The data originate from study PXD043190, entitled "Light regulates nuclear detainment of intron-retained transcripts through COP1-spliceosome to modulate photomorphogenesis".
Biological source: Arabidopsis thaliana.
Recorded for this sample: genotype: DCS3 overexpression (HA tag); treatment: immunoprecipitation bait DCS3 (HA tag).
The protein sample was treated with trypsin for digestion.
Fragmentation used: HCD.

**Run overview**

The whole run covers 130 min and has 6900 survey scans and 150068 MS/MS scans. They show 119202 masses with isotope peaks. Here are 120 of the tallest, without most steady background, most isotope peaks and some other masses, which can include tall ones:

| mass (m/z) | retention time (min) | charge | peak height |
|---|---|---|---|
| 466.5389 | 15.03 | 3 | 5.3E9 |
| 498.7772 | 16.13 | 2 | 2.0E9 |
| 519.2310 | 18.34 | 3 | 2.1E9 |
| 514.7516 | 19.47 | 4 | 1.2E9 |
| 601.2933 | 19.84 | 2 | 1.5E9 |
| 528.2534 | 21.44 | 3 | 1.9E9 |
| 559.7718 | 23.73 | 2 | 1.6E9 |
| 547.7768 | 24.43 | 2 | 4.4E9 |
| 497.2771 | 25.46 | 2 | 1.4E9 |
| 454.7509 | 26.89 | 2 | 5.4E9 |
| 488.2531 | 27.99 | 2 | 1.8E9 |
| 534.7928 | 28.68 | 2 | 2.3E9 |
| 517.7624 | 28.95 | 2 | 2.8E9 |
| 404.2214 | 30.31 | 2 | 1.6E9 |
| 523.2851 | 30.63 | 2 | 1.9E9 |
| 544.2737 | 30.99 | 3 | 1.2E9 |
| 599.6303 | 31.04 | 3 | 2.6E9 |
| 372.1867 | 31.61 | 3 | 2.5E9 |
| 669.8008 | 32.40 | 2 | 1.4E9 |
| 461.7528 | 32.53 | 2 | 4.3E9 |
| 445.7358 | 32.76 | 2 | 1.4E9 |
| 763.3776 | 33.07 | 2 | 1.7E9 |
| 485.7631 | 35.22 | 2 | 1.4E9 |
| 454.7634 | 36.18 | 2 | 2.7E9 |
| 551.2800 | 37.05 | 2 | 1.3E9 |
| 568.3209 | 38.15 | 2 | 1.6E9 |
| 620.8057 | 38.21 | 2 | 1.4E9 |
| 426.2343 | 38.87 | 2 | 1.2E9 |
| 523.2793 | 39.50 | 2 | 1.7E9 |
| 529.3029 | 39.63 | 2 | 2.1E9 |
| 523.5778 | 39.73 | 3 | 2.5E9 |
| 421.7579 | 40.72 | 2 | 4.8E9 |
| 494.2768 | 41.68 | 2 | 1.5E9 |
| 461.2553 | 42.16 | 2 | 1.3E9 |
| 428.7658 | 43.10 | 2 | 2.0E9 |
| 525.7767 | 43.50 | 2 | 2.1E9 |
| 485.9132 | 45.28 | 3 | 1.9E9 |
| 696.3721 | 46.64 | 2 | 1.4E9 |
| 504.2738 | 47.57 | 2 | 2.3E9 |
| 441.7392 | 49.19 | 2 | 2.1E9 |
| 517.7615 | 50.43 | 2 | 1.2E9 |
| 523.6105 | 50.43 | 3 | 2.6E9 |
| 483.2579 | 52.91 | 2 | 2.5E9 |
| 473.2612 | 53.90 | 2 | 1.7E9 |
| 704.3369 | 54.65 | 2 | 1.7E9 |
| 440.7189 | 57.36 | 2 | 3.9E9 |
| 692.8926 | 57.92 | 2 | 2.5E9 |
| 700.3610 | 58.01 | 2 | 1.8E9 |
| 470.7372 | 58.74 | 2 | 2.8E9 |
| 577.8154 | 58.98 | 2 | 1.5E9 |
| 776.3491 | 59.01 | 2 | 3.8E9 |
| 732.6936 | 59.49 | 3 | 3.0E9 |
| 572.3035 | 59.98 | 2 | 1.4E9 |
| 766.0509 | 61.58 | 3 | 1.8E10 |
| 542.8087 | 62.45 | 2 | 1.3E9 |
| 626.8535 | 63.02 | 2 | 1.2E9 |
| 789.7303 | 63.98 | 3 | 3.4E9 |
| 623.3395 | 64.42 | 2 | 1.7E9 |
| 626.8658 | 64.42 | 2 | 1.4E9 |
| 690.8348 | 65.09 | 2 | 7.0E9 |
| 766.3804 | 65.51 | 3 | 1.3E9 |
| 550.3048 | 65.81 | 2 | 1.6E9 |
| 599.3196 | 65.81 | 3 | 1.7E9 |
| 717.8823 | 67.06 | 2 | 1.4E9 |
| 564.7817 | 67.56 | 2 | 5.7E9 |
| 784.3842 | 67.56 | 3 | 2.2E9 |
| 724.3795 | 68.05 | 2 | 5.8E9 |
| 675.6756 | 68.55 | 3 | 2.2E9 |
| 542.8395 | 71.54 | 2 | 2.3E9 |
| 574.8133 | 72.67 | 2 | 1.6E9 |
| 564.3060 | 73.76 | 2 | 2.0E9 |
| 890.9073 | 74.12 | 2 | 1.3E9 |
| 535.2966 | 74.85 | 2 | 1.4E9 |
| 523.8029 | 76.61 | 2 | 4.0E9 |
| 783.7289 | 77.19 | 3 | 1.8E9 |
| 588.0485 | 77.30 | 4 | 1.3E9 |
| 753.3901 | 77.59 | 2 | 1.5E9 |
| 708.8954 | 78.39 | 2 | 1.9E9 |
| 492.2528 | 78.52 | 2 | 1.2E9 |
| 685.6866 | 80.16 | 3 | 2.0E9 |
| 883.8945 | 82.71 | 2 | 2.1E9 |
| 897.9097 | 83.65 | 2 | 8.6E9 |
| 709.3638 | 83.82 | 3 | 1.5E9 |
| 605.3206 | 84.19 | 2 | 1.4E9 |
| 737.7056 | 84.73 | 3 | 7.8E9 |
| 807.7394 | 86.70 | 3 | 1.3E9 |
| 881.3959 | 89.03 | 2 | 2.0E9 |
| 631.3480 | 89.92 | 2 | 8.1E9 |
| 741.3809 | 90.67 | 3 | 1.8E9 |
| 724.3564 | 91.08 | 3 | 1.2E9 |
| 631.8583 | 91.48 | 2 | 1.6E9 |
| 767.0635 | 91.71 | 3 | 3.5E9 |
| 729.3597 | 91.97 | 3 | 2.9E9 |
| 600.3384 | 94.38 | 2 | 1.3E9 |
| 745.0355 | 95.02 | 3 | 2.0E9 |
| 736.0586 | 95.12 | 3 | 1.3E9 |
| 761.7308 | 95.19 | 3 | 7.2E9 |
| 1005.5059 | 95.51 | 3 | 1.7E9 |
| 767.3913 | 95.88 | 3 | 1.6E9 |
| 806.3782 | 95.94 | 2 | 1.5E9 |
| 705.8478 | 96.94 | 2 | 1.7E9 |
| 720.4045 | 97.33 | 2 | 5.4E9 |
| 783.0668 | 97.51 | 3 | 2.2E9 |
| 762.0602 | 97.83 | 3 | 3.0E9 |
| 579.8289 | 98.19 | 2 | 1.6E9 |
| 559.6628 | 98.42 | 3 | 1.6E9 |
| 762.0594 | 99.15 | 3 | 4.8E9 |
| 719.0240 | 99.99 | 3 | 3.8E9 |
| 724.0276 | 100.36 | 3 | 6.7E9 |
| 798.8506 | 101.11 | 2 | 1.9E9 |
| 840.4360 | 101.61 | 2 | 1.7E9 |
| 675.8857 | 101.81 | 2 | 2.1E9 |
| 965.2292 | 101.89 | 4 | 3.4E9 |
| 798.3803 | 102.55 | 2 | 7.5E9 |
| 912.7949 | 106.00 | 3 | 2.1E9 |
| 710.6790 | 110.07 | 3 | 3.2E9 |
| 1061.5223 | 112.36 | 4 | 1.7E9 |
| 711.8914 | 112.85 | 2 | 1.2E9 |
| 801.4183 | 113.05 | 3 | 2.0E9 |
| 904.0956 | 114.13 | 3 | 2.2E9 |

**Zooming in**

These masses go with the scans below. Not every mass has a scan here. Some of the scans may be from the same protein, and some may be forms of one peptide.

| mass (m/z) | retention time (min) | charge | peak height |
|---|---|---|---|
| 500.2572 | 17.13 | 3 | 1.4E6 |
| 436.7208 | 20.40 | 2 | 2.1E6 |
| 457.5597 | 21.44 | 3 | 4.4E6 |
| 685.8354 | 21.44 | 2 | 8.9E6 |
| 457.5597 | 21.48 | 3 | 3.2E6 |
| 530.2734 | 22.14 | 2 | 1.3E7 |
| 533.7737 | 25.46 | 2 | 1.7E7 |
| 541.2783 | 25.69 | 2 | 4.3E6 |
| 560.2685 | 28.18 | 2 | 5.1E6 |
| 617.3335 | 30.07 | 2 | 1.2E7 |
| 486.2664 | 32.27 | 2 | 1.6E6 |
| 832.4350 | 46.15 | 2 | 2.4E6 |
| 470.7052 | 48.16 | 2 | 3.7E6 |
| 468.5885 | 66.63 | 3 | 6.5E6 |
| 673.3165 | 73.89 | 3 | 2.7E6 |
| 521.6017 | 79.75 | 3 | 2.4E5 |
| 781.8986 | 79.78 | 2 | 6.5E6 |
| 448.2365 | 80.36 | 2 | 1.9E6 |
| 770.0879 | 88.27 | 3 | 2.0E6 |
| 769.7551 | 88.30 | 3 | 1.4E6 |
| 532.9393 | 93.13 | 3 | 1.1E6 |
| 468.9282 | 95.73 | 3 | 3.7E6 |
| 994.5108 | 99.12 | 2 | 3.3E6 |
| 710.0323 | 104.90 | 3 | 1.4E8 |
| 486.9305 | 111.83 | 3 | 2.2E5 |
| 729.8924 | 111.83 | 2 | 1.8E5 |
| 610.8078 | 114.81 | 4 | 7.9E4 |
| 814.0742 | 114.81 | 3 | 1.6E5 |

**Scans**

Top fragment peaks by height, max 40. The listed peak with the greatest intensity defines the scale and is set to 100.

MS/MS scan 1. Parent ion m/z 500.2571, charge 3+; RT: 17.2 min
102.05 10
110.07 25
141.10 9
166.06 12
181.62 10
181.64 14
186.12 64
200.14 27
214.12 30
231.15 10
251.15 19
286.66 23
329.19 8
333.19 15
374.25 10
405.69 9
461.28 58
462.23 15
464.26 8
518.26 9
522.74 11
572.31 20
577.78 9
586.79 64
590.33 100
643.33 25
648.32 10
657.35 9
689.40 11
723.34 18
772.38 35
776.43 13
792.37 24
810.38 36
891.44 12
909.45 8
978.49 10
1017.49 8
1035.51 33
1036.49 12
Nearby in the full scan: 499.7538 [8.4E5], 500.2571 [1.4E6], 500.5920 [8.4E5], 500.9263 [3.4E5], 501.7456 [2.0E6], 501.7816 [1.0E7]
Fragment annotation: {"374.25": "y3+", "461.28": "y4+", "231.15": "y4++", "590.33": "y5+", "689.40": "y6+", "776.43": "y7+", "978.49": "y9+", "1035.51": "y10+", "518.26": "y10++", "586.79": "y11++", "643.33": "y12++", "214.12": "b2+", "464.26": "b4+", "723.34": "b7+", "810.38": "b8+", "405.69": "b8++", "909.45": "b9+", "572.31": "y5-H2O+", "286.66": "y5-H2O++", "577.78": "y11-H2O++", "792.37": "b8-H2O+", "186.12": "a2+", "251.15": "internal IH", "102.05": "imm. E", "110.07": "imm. H"}
Interpretation: NVIHGSDSVESARK
Reliability: near certain
From: Nucleoside diphosphate kinase 1 (NDK1, P39207)

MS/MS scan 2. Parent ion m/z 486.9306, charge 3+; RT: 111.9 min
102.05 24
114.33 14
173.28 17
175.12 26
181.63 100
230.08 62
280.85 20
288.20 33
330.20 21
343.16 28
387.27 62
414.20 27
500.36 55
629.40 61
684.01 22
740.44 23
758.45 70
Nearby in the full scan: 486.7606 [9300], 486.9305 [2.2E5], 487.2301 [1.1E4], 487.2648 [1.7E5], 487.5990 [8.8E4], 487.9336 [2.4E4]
Fragment annotation: {"175.12": "y1+", "288.20": "y2+", "387.27": "y3+", "500.36": "y4+", "629.40": "y5+", "758.45": "y6+", "230.08": "b2+", "343.16": "b3+", "414.20": "b4+", "740.44": "y6-H2O+", "102.05": "imm. E"}
Interpretation: DNLATSVEELVLR
Reliability: near certain
From: Protein translocase subunit SECA1, chloroplastic (SECA1, Q9SYI0)

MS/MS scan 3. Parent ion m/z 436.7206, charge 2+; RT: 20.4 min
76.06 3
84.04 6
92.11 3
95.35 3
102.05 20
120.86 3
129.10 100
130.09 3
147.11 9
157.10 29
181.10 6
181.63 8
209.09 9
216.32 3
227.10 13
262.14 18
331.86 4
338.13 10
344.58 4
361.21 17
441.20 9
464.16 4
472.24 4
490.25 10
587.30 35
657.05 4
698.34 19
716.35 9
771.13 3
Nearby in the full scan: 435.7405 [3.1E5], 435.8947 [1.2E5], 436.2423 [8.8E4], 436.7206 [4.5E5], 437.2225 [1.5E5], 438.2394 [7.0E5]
Fragment annotation: {"147.11": "y1+", "262.14": "y2+", "361.21": "y3+", "490.25": "y4+", "587.30": "y5+", "716.35": "y6+", "157.10": "b2+", "130.09": "y1-NH3+", "472.24": "y4-H2O+", "698.34": "y6-H2O+", "129.10": "a2+", "209.09": "internal EP-H2O", "227.10": "internal EP", "441.20": "internal PEVD", "84.04": "imm. E-H2O", "102.05": "imm. E"}
Interpretation: GVEPEVDK
Reliability: near certain
From: Autophagy-related protein 3 (ATG3, Q0WWQ1)

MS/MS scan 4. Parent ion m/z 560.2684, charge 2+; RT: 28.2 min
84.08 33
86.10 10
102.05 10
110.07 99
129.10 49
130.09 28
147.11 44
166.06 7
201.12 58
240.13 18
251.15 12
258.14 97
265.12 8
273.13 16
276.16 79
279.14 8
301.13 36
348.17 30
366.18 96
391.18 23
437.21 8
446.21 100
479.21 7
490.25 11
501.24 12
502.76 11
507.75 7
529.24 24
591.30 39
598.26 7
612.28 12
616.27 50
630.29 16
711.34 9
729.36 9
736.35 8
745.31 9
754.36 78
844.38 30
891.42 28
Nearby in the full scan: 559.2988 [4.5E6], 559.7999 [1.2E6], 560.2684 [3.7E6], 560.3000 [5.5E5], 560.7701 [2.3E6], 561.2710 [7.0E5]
Fragment annotation: {"147.11": "y1+", "276.16": "y2+", "391.18": "y3+", "490.25": "y4+", "591.30": "y5+", "754.36": "y6+", "891.42": "y7+", "446.21": "y7++", "502.76": "y8++", "366.18": "b3+", "529.24": "b4+", "630.29": "b5+", "729.36": "b6+", "844.38": "b7+", "129.10": "y1-H2O+", "130.09": "y1-NH3+", "258.14": "y2-H2O+", "736.35": "y6-H2O+", "437.21": "y7-H2O++", "348.17": "b3-H2O+", "612.28": "b5-H2O+", "711.34": "b6-H2O+", "201.12": "a2+", "501.24": "a4+", "251.15": "internal IH", "265.12": "internal YT", "273.13": "internal HY-CO", "301.13": "internal HY", "479.21": "internal YTVD", "84.08": "imm. K-NH3", "86.10": "imm. L/I", "102.05": "imm. E", "110.07": "imm. H"}
Interpretation: DIHYTVDEK
Reliability: near certain
From: Protein translocase subunit SECA1, chloroplastic (SECA1, Q9SYI0)

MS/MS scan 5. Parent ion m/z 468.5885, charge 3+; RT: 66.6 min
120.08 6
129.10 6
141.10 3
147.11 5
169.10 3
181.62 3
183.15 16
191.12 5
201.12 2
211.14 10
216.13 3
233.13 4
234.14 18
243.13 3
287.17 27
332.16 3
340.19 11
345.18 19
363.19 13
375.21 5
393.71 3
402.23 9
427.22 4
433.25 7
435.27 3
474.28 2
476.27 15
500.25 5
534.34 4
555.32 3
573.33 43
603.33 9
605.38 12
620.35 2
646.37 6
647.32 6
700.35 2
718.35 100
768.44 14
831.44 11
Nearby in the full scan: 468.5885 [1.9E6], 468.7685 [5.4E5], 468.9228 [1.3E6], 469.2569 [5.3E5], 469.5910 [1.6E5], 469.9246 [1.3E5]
Fragment annotation: {"147.11": "y1+", "234.14": "y2+", "363.19": "y3+", "476.27": "y4+", "573.33": "y5+", "287.17": "y5++", "375.21": "b3+", "474.28": "b4+", "603.33": "b5+", "718.35": "b6+", "831.44": "b7+", "129.10": "y1-H2O+", "216.13": "y2-H2O+", "345.18": "y3-H2O+", "555.32": "y5-H2O+", "700.35": "b6-H2O+", "191.12": "a2+", "183.15": "internal LP-CO", "211.14": "internal LP", "243.13": "internal IE", "340.19": "internal PIE", "427.22": "internal PIES", "500.25": "internal RVED", "120.08": "imm. F"}
Interpretation: AFRVEDLPIESK
Reliability: near certain
From: Protein translocase subunit SECA1, chloroplastic (SECA1, Q9SYI0)

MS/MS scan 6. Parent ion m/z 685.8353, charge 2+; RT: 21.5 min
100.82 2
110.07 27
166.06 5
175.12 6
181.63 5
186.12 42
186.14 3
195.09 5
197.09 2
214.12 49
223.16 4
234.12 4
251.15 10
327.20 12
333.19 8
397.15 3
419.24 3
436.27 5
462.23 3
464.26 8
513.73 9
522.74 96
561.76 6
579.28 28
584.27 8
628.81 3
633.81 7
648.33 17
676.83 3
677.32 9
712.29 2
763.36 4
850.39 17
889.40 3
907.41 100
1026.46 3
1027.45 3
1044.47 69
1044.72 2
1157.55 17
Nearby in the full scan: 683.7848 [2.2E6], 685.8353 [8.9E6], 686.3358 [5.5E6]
Against scan 1, the neutral mass is about 128.09 Da lighter. Recurring here: that scan's b2+ and b4+. Moved by the same mass: that scan's y4+ to 333.19 (y3+ here), y5+ to 462.23 (y4+ here), y7+ to 648.33 (y6+ here), y9+ to 850.39 (y8+ here), y10+ to 907.41 (y9+ here).
Fragment annotation: {"175.12": "y1+", "333.19": "y3+", "462.23": "y4+", "648.33": "y6+", "763.36": "y7+", "850.39": "y8+", "907.41": "y9+", "1044.47": "y10+", "522.74": "y10++", "1157.55": "y11+", "579.28": "y11++", "628.81": "y12++", "214.12": "b2+", "327.20": "b3+", "464.26": "b4+", "889.40": "y9-H2O+", "1026.46": "y10-H2O+", "1027.45": "y10-NH3+", "513.73": "y10-H2O++", "197.09": "b2-NH3+", "186.12": "a2+", "436.27": "a4+", "676.83": "prec-H2O++", "677.32": "prec-NH3++", "195.09": "internal HG", "223.16": "internal IH-CO", "251.15": "internal IH", "397.15": "internal HGSD", "110.07": "imm. H"}
Interpretation: NVIHGSDSVESAR
Reliability: near certain
From: Nucleoside diphosphate kinase 1 (NDK1, P39207)

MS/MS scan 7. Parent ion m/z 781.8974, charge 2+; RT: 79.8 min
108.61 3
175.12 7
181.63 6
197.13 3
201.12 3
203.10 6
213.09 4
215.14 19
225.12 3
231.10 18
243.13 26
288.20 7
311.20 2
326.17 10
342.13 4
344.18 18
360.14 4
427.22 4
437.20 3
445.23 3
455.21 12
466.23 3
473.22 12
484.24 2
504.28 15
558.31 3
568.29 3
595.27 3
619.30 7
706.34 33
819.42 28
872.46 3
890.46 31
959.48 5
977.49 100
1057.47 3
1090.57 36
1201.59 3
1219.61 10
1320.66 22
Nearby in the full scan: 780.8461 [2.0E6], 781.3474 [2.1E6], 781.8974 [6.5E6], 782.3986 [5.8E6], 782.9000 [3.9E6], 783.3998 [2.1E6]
Fragment annotation: {"175.12": "y1+", "288.20": "y2+", "504.28": "y4+", "619.30": "y5+", "706.34": "y6+", "819.42": "y7+", "890.46": "y8+", "977.49": "y9+", "1090.57": "y10+", "1219.61": "y11+", "1320.66": "y12+", "243.13": "b2+", "344.18": "b3+", "473.22": "b4+", "959.48": "y9-H2O+", "1201.59": "y11-H2O+", "225.12": "b2-H2O+", "326.17": "b3-H2O+", "455.21": "b4-H2O+", "568.29": "b5-H2O+", "215.14": "a2+", "445.23": "a4+", "201.12": "internal IS", "203.10": "internal ET-CO", "213.09": "internal ET-H2O", "231.10": "internal ET", "342.13": "internal ETE-H2O", "360.14": "internal ETE"}
Interpretation: LETEISALSDSELR
Reliability: near certain
From: Protein translocase subunit SECA1, chloroplastic (SECA1, Q9SYI0)

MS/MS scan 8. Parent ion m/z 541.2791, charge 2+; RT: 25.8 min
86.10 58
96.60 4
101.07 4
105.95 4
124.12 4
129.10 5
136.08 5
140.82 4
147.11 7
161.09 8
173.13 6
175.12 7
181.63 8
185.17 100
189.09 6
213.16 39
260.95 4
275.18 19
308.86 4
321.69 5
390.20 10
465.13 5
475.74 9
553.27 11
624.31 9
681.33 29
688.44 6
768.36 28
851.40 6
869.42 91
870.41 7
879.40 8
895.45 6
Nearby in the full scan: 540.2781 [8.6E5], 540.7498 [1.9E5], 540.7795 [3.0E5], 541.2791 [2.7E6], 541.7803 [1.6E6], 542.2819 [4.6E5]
Fragment annotation: {"147.11": "y1+", "275.18": "y3+", "390.20": "y4+", "553.27": "y5+", "624.31": "y6+", "681.33": "y7+", "768.36": "y8+", "869.42": "y9+", "213.16": "b2+", "129.10": "y1-H2O+", "851.40": "y9-H2O+", "475.74": "y10-H2O++", "185.17": "a2+", "161.09": "internal TS-CO", "189.09": "internal TS", "86.10": "imm. L/I", "136.08": "imm. Y"}
Interpretation: LVTSGAYDGAK
Reliability: near certain
From: Peptidyl-prolyl cis-trans isomerase CYP37, chloroplastic (CYP37, P82869)

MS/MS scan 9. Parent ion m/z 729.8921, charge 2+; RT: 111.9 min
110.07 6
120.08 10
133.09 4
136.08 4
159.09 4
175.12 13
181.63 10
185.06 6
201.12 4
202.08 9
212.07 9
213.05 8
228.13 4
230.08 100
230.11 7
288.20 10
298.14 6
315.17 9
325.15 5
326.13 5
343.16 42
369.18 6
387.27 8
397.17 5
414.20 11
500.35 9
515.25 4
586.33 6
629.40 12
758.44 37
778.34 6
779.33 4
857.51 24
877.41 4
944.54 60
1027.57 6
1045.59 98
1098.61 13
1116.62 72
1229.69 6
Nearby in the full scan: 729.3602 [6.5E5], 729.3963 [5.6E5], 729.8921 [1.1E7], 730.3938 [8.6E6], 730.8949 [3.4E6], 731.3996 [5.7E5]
Same neutral mass as scan 2, in a different charge state and at about the same time. The peaks in common include that scan's b3+, b4+, y1+, y2+, y3+, y4+, y5+ and y6+.
Fragment annotation: {"175.12": "y1+", "288.20": "y2+", "387.27": "y3+", "500.35": "y4+", "629.40": "y5+", "758.44": "y6+", "857.51": "y7+", "944.54": "y8+", "1045.59": "y9+", "1116.62": "y10+", "230.08": "b2+", "343.16": "b3+", "414.20": "b4+", "515.25": "b5+", "1027.57": "y9-H2O+", "1098.61": "y10-H2O+", "212.07": "b2-H2O+", "213.05": "b2-NH3+", "325.15": "b3-H2O+", "326.13": "b3-NH3+", "397.17": "b4-NH3+", "202.08": "a2+", "315.17": "a3+", "228.13": "internal NL"}
Interpretation: DNLATSVEELVLR
Reliability: near certain
From: Protein translocase subunit SECA1, chloroplastic (SECA1, Q9SYI0)

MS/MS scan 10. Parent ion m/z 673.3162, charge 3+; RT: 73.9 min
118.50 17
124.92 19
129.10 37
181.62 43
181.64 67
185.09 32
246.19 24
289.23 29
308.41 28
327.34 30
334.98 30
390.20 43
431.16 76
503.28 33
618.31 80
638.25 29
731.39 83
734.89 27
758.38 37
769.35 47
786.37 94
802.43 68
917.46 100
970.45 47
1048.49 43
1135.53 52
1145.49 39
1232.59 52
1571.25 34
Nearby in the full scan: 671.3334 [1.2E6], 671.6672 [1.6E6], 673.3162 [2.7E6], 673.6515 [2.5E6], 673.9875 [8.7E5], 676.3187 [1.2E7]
Fragment annotation: {"390.20": "y3+", "503.28": "y4+", "618.31": "y5+", "731.39": "y6+", "802.43": "y7+", "917.46": "y8+", "1048.49": "y9+", "1135.53": "y10+", "1232.59": "y11+", "786.37": "b7+", "970.45": "b9+", "129.10": "y1-H2O+", "769.35": "b7-NH3+", "185.09": "internal PS", "431.16": "internal PSMD"}
Interpretation: GKEEDNLPSMDALDINEK
Reliability: near certain
From: Autophagy-related protein 3 (ATG3, Q0WWQ1)

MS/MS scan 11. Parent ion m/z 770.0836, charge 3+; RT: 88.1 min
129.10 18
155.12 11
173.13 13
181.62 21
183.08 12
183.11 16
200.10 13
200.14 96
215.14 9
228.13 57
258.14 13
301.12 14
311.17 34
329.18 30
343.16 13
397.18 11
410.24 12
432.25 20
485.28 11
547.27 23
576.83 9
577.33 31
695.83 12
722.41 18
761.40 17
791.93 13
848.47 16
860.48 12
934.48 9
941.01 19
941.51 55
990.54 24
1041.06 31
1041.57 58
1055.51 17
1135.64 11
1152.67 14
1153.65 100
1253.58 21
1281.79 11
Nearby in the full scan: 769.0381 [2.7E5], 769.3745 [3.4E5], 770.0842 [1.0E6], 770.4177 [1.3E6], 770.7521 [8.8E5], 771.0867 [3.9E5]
Fragment annotation: {"432.25": "y4+", "547.27": "y5+", "761.40": "y7+", "860.48": "y8+", "1153.65": "y11+", "577.33": "y11++", "941.01": "y18++", "990.54": "y19++", "1041.06": "y20++", "228.13": "b2+", "329.18": "b3+", "485.28": "b5+", "129.10": "y1-H2O+", "258.14": "y2-H2O+", "1135.64": "y11-H2O+", "311.17": "b3-H2O+", "410.24": "b4-H2O+", "200.14": "a2+", "215.14": "internal LT", "301.12": "internal NDA", "1041.57": "y20++ iso1"}
Interpretation: NLTVGELNDAKPPVVTLN[Deamidated]GVEK
Reliability: very likely
From: Chloride channel protein CLC-a (CLC-A, P92941)

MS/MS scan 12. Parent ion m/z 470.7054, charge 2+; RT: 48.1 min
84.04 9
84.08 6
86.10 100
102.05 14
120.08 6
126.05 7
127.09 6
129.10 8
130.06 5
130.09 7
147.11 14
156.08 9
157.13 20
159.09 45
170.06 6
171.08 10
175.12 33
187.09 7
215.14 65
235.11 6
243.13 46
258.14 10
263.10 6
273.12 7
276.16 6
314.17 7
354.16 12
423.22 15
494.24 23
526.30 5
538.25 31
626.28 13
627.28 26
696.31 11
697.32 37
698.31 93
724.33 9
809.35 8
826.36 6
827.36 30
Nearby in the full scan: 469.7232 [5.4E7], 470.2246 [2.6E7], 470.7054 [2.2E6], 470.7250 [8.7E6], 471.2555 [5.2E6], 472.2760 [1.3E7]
Fragment annotation: {"147.11": "y1+", "276.16": "y2+", "423.22": "y3+", "538.25": "y4+", "724.33": "y5+", "129.10": "y1-H2O+", "130.09": "y1-NH3+", "258.14": "y2-H2O+", "354.16": "y5-NH3++", "102.05": "a1+", "84.04": "imm. E-H2O", "84.08": "imm. K-NH3", "120.08": "imm. F", "159.09": "imm. W"}
Interpretation: ESWDFEK
Reliability: near certain
From: Protein translocase subunit SECA1, chloroplastic (SECA1, Q9SYI0)

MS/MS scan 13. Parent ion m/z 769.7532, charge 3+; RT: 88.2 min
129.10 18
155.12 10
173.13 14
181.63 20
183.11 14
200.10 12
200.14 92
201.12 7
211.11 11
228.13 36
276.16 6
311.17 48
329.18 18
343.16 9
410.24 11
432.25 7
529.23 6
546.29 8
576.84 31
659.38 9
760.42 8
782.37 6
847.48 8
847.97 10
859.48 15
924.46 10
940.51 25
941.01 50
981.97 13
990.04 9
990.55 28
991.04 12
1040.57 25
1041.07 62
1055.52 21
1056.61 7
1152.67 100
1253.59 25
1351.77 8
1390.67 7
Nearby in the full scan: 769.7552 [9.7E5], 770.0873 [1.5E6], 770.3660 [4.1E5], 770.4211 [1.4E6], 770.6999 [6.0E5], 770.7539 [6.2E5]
Compared with scan 11, the neutral mass is about 0.99 Da lighter. Shared peaks include scan 11's b2+, b3+ and y4+. Moved by the same mass, divided by the ion's charge: that scan's y5+ to 546.29, y7+ to 760.42, y8+ to 859.48, y11+ to 1152.67, y11++ to 576.84.
Fragment annotation: {"276.16": "y2+", "432.25": "y4+", "546.29": "y5+", "659.38": "y6+", "760.42": "y7+", "859.48": "y8+", "1152.67": "y11+", "576.84": "y11++", "847.48": "y16++", "940.51": "y18++", "990.04": "y19++", "1040.57": "y20++", "228.13": "b2+", "329.18": "b3+", "129.10": "y1-H2O+", "211.11": "b2-NH3+", "311.17": "b3-H2O+", "410.24": "b4-H2O+", "200.14": "a2+", "173.13": "internal TV-CO", "183.11": "internal TV-H2O", "201.12": "internal TV", "343.16": "internal LND", "847.97": "y16++ iso1", "941.01": "y18++ iso1"}
Interpretation: NLTVGELNDAKPPVVTLNGVEK
Reliability: near certain
From: Chloride channel protein CLC-a (CLC-A, P92941)

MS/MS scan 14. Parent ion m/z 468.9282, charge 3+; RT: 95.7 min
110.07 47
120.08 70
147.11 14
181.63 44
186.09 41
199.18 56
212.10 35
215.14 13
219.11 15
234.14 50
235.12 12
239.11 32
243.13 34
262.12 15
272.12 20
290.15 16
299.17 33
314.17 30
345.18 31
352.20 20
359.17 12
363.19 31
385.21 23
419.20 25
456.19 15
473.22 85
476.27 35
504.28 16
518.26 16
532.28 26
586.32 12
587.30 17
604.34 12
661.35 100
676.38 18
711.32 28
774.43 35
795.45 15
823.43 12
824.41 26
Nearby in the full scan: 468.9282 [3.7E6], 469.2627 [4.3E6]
Fragment annotation: {"147.11": "y1+", "234.14": "y2+", "363.19": "y3+", "476.27": "y4+", "604.34": "y5+", "661.35": "y6+", "774.43": "y7+", "243.13": "b2+", "314.17": "b3+", "385.21": "b4+", "532.28": "b5+", "345.18": "y3-H2O+", "586.32": "y5-H2O+", "587.30": "y5-NH3+", "215.14": "a2+", "504.28": "a5+", "186.09": "internal GQ", "219.11": "internal AF", "272.12": "internal EAA", "290.15": "internal AAF", "299.17": "internal LGQ", "419.20": "internal EAAF", "120.08": "imm. F"}
Interpretation: IEAAFVLGQLESK
Reliability: near certain
From: Uncharacterized protein (AXX17_At3g56830, A0A178VJL9)

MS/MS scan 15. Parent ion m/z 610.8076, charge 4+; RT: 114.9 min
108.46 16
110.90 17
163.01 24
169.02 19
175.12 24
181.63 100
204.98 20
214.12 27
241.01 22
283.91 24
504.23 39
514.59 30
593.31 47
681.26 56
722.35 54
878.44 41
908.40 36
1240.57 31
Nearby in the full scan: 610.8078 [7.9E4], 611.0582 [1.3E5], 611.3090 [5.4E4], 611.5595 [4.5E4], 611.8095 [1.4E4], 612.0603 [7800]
Fragment annotation: {"175.12": "y1+", "593.31": "y5+", "722.35": "y6+", "878.44": "y8+", "681.26": "b7+", "908.40": "b9+", "504.23": "b10++", "214.12": "internal NV"}
Interpretation: NHGGEDAINVIIESLGVESSMIR
Reliability: very likely
From: Uncharacterized protein (AXX17_At3g56830, A0A178VJL9)

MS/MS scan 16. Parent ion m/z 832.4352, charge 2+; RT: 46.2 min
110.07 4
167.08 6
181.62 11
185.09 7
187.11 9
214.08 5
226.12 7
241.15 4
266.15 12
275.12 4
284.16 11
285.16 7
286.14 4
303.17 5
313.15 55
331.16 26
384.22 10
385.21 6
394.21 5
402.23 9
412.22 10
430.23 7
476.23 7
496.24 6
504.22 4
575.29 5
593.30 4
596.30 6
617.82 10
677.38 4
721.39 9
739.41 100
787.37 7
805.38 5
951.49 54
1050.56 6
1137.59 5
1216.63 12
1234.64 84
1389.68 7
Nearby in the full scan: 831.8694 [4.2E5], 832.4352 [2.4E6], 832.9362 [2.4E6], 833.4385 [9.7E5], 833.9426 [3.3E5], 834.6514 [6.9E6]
Fragment annotation: {"739.41": "y7+", "951.49": "y9+", "1050.56": "y10+", "1137.59": "y11+", "1234.64": "y12+", "617.82": "y12++", "187.11": "b2+", "331.16": "b4+", "430.23": "b5+", "721.39": "y7-H2O+", "1216.63": "y12-H2O+", "226.12": "b3-H2O+", "313.15": "b4-H2O+", "412.22": "b5-H2O+", "596.30": "b7-H2O+", "303.17": "a4+", "402.23": "a5+", "167.08": "internal PS-H2O", "185.09": "internal PS", "266.15": "internal SVP-H2O", "284.16": "internal SVP", "496.24": "internal PSVPD", "504.22": "internal PDPGH", "593.30": "internal PGHTTV", "110.07": "imm. H"}
Interpretation: VSGSVPSVPDPGHTTVK
Reliability: very likely
From: Protein YIP (At3g05280, A0A384K8E3)

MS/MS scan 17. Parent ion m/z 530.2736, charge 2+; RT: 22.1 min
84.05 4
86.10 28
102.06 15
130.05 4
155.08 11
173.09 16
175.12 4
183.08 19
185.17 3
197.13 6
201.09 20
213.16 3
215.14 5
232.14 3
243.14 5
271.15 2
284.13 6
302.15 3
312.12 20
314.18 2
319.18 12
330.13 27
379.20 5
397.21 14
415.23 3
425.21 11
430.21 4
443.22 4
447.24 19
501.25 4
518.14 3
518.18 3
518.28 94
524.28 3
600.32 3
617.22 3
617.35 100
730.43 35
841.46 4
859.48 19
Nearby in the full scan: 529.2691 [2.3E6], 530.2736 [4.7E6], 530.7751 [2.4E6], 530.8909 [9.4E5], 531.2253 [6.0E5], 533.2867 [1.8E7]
Fragment annotation: {"175.12": "y1+", "232.14": "y2+", "319.18": "y3+", "447.24": "y4+", "518.28": "y5+", "617.35": "y6+", "730.43": "y7+", "859.48": "y8+", "201.09": "b2+", "330.13": "b3+", "443.22": "b4+", "430.21": "y4-NH3+", "501.25": "y5-NH3+", "600.32": "y6-NH3+", "841.46": "y8-H2O+", "183.08": "b2-H2O+", "312.12": "b3-H2O+", "425.21": "b4-H2O+", "524.28": "b5-H2O+", "102.06": "a1+", "173.09": "a2+", "415.23": "a4+", "185.17": "internal IV-CO", "213.16": "internal IV", "215.14": "internal EI-CO", "243.14": "internal EI", "314.18": "internal AEI", "84.05": "imm. E-H2O", "86.10": "imm. L/I"}
Interpretation: EAEIVAQSGR
Reliability: near certain
From: Protein translocase subunit SECA1, chloroplastic (SECA1, Q9SYI0)

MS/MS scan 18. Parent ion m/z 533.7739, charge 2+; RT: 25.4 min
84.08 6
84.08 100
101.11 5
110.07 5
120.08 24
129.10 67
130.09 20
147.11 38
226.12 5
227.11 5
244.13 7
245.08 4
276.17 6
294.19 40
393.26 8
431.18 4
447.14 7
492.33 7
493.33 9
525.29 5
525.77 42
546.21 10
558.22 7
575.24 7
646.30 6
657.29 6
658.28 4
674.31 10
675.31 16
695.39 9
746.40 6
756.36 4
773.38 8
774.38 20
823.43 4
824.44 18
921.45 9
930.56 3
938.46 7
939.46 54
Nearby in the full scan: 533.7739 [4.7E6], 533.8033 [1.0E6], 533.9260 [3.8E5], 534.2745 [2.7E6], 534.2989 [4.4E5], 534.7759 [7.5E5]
Fragment annotation: {"147.11": "y1+", "294.19": "y2+", "393.26": "y3+", "492.33": "y4+", "823.43": "y7+", "938.46": "y8+", "244.13": "b2+", "575.24": "b5+", "674.31": "b6+", "773.38": "b7+", "129.10": "y1-H2O+", "130.09": "y1-NH3+", "276.17": "y2-H2O+", "226.12": "b2-H2O+", "227.11": "b2-NH3+", "558.22": "b5-NH3+", "101.11": "a1+", "431.18": "internal ESDV", "447.14": "internal DESD", "84.08": "imm. K-NH3", "120.08": "imm. F"}
Interpretation: KDESDVVFK
Reliability: near certain
From: Protein translocase subunit SECA1, chloroplastic (SECA1, Q9SYI0)

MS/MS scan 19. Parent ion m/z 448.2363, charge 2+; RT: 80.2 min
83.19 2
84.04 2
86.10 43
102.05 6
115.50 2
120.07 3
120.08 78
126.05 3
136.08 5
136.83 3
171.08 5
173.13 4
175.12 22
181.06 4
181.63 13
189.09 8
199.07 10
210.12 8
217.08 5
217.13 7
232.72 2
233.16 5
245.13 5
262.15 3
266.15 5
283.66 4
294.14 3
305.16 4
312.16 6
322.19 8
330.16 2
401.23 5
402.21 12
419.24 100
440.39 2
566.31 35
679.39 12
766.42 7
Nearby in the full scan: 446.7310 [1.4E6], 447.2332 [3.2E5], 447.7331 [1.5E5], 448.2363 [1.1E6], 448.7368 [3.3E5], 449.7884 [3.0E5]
Fragment annotation: {"175.12": "y1+", "322.19": "y2+", "419.24": "y3+", "566.31": "y4+", "283.66": "y4++", "679.39": "y5+", "766.42": "y6+", "217.08": "b2+", "330.16": "b3+", "305.16": "y2-NH3+", "401.23": "y3-H2O+", "402.21": "y3-NH3+", "199.07": "b2-H2O+", "312.16": "b3-H2O+", "102.05": "a1+", "189.09": "a2+", "217.13": "internal FP-CO", "245.13": "internal FP", "84.04": "imm. E-H2O", "86.10": "imm. L/I", "120.08": "imm. F"}
Interpretation: ESLFPFR
Reliability: near certain
From: Protein YIP (At3g05280, A0A384K8E3)

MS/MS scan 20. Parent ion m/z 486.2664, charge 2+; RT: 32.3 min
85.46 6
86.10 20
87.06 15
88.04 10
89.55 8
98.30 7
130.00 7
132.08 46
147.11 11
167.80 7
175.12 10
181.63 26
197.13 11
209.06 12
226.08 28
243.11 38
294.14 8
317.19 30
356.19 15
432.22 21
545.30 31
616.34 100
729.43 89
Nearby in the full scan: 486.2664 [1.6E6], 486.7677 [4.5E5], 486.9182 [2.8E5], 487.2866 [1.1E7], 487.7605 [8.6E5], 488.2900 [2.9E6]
Fragment annotation: {"175.12": "y1+", "317.19": "y3+", "432.22": "y4+", "545.30": "y5+", "616.34": "y6+", "729.43": "y7+", "243.11": "b2+", "356.19": "b3+", "226.08": "b2-NH3+", "87.06": "a1+", "86.10": "imm. L/I", "88.04": "imm. D"}
Interpretation: NQIALDAAR
Reliability: near certain
From: LysM domain receptor-like kinase 3 (LYK3, F4IB81)

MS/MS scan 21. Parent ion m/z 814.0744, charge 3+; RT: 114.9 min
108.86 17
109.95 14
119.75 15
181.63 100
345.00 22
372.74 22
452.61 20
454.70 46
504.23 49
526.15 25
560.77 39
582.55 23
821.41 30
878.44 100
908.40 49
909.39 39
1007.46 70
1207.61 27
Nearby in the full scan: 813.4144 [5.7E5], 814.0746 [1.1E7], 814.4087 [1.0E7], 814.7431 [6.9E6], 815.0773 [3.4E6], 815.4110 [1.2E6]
The same neutral mass as scan 15, at another charge and at about the same time. Recurring here: scan 15's b9+, b10++ and y8+.
Fragment annotation: {"821.41": "y7+", "878.44": "y8+", "1207.61": "y11+", "908.40": "b9+", "454.70": "b9++", "1007.46": "b10+", "504.23": "b10++", "560.77": "b11++"}
Interpretation: NHGGEDAINVIIESLGVESSMIR
Reliability: very likely
From: Uncharacterized protein (AXX17_At3g56830, A0A178VJL9)

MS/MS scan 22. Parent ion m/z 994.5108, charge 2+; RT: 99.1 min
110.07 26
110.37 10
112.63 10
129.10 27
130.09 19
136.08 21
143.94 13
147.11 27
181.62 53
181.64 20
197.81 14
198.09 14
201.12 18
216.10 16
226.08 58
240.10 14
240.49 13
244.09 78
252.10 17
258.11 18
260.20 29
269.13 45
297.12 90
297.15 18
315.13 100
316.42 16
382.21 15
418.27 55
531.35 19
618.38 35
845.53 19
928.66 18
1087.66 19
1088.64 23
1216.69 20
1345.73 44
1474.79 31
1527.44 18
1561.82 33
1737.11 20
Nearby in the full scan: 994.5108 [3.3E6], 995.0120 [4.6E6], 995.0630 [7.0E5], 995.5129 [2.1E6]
Fragment annotation: {"147.11": "y1+", "260.20": "y2+", "418.27": "y4+", "531.35": "y5+", "618.38": "y6+", "244.09": "b2+", "315.13": "b3+", "129.10": "y1-H2O+", "130.09": "y1-NH3+", "226.08": "b2-H2O+", "297.12": "b3-H2O+", "216.10": "a2+", "201.12": "internal LS", "240.10": "internal EQ-H2O", "258.11": "internal EQ"}
Interpretation: ENALSEEQLENLSLSAIK
Reliability: very likely
From: Eukaryotic translation initiation factor 4G (EIF4G, Q76E23)

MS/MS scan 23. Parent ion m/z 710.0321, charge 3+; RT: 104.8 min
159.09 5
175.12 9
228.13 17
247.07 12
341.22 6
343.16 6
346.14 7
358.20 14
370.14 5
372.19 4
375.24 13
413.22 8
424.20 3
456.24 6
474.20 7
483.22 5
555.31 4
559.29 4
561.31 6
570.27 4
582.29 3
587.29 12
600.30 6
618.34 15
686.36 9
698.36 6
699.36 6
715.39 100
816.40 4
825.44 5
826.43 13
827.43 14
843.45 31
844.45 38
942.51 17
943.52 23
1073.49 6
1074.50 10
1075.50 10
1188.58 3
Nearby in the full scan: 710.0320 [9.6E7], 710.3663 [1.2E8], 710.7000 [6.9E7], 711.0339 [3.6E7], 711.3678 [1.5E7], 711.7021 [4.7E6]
Fragment annotation: nothing assigned
Interpretation: no peptide assigned

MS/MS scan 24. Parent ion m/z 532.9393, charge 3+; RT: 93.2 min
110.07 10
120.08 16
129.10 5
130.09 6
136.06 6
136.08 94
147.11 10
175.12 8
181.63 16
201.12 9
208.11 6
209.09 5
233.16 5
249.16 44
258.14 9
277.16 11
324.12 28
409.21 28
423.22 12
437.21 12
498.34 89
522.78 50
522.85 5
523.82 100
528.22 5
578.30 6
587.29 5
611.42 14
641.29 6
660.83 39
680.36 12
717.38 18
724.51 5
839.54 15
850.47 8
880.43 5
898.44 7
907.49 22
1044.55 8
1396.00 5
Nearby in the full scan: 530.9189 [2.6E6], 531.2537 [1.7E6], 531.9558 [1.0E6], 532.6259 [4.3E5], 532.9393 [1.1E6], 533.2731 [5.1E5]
Fragment annotation: {"147.11": "y1+", "423.22": "y3+", "680.36": "y6+", "850.47": "y8+", "907.49": "y9+", "1044.55": "y10+", "522.78": "y10++", "587.29": "y11++", "660.83": "y12++", "717.38": "y13++", "277.16": "b2+", "129.10": "y1-H2O+", "130.09": "y1-NH3+", "258.14": "y2-H2O+", "578.30": "y11-H2O++", "249.16": "a2+", "201.12": "internal SL", "110.07": "imm. H", "120.08": "imm. F", "136.08": "imm. Y"}
Interpretation: YLFEHGGIGSLFEK
Reliability: near certain
From: Zinc finger protein CONSTANS-LIKE 10 (COL10, Q9LUA9)

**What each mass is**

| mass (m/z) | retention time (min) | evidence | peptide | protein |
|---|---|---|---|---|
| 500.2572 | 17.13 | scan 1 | NVIHGSDSVESARK | NDK1 |
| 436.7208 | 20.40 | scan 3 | GVEPEVDK | ATG3 |
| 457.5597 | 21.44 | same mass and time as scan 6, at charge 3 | NVIHGSDSVESAR | NDK1 |
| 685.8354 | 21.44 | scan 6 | NVIHGSDSVESAR | NDK1 |
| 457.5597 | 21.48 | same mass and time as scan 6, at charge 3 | NVIHGSDSVESAR | NDK1 |
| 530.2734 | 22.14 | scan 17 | EAEIVAQSGR | SECA1 |
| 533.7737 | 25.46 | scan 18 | KDESDVVFK | SECA1 |
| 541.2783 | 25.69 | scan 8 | LVTSGAYDGAK | CYP37 |
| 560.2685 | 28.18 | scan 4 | DIHYTVDEK | SECA1 |
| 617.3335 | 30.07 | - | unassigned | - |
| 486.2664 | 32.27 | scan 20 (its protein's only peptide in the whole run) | NQIALDAAR | LYK3 (rests on one peptide) |
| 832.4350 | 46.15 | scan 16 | VSGSVPSVPDPGHTTVK | Protein YIP (A0A384K8E3) |
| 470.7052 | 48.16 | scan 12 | ESWDFEK | SECA1 |
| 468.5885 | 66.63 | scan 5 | AFRVEDLPIESK | SECA1 |
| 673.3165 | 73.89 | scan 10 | GKEEDNLPSMDALDINEK | ATG3 |
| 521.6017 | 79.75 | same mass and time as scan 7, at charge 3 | LETEISALSDSELR | SECA1 |
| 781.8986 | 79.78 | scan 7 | LETEISALSDSELR | SECA1 |
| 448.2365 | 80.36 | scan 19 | ESLFPFR | Protein YIP (A0A384K8E3) |
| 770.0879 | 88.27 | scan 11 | NLTVGELNDAKPPVVTLN[Deamidated]GVEK | CLC-A |
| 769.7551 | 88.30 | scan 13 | NLTVGELNDAKPPVVTLNGVEK | CLC-A |
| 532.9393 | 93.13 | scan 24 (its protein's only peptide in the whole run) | YLFEHGGIGSLFEK | COL10 (rests on one peptide) |
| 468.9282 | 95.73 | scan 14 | IEAAFVLGQLESK | Uncharacterized protein (A0A178VJL9) |
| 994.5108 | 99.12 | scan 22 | ENALSEEQLENLSLSAIK | EIF4G |
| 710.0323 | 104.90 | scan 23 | unassigned | - |
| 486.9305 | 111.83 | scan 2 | DNLATSVEELVLR | SECA1 |
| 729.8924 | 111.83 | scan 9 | DNLATSVEELVLR | SECA1 |
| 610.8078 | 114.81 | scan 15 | NHGGEDAINVIIESLGVESSMIR | Uncharacterized protein (A0A178VJL9) |
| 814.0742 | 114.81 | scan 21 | NHGGEDAINVIIESLGVESSMIR | Uncharacterized protein (A0A178VJL9) |

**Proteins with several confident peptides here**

- Scans 1 and 6: 2 peptides of Nucleoside diphosphate kinase 1 (NDK1, P39207). These scans cover residues 112-125 of its 149 residues.
- Scans 2, 4, 5, 7, 9, 12, 17 and 18: 7 peptides of Protein translocase subunit SECA1, chloroplastic (SECA1, Q9SYI0). These scans cover residues 105-118, 263-275, 323-331, 476-484, 544-553, 756-767 and 845-851 of its 1022 residues.
- Scans 3 and 10: 2 peptides of Autophagy-related protein 3 (ATG3, Q0WWQ1). These scans cover residues 119-136 and 275-282 of its 313 residues.
- Scans 14, 15 and 21: 2 peptides of Uncharacterized protein (AXX17_At3g56830, A0A178VJL9). These scans cover residues 239-274 of its 347 residues.
- Scans 16 and 19: 2 peptides of Protein YIP (At3g05280, A0A384K8E3). These scans cover residues 15-31 and 105-111 of its 281 residues.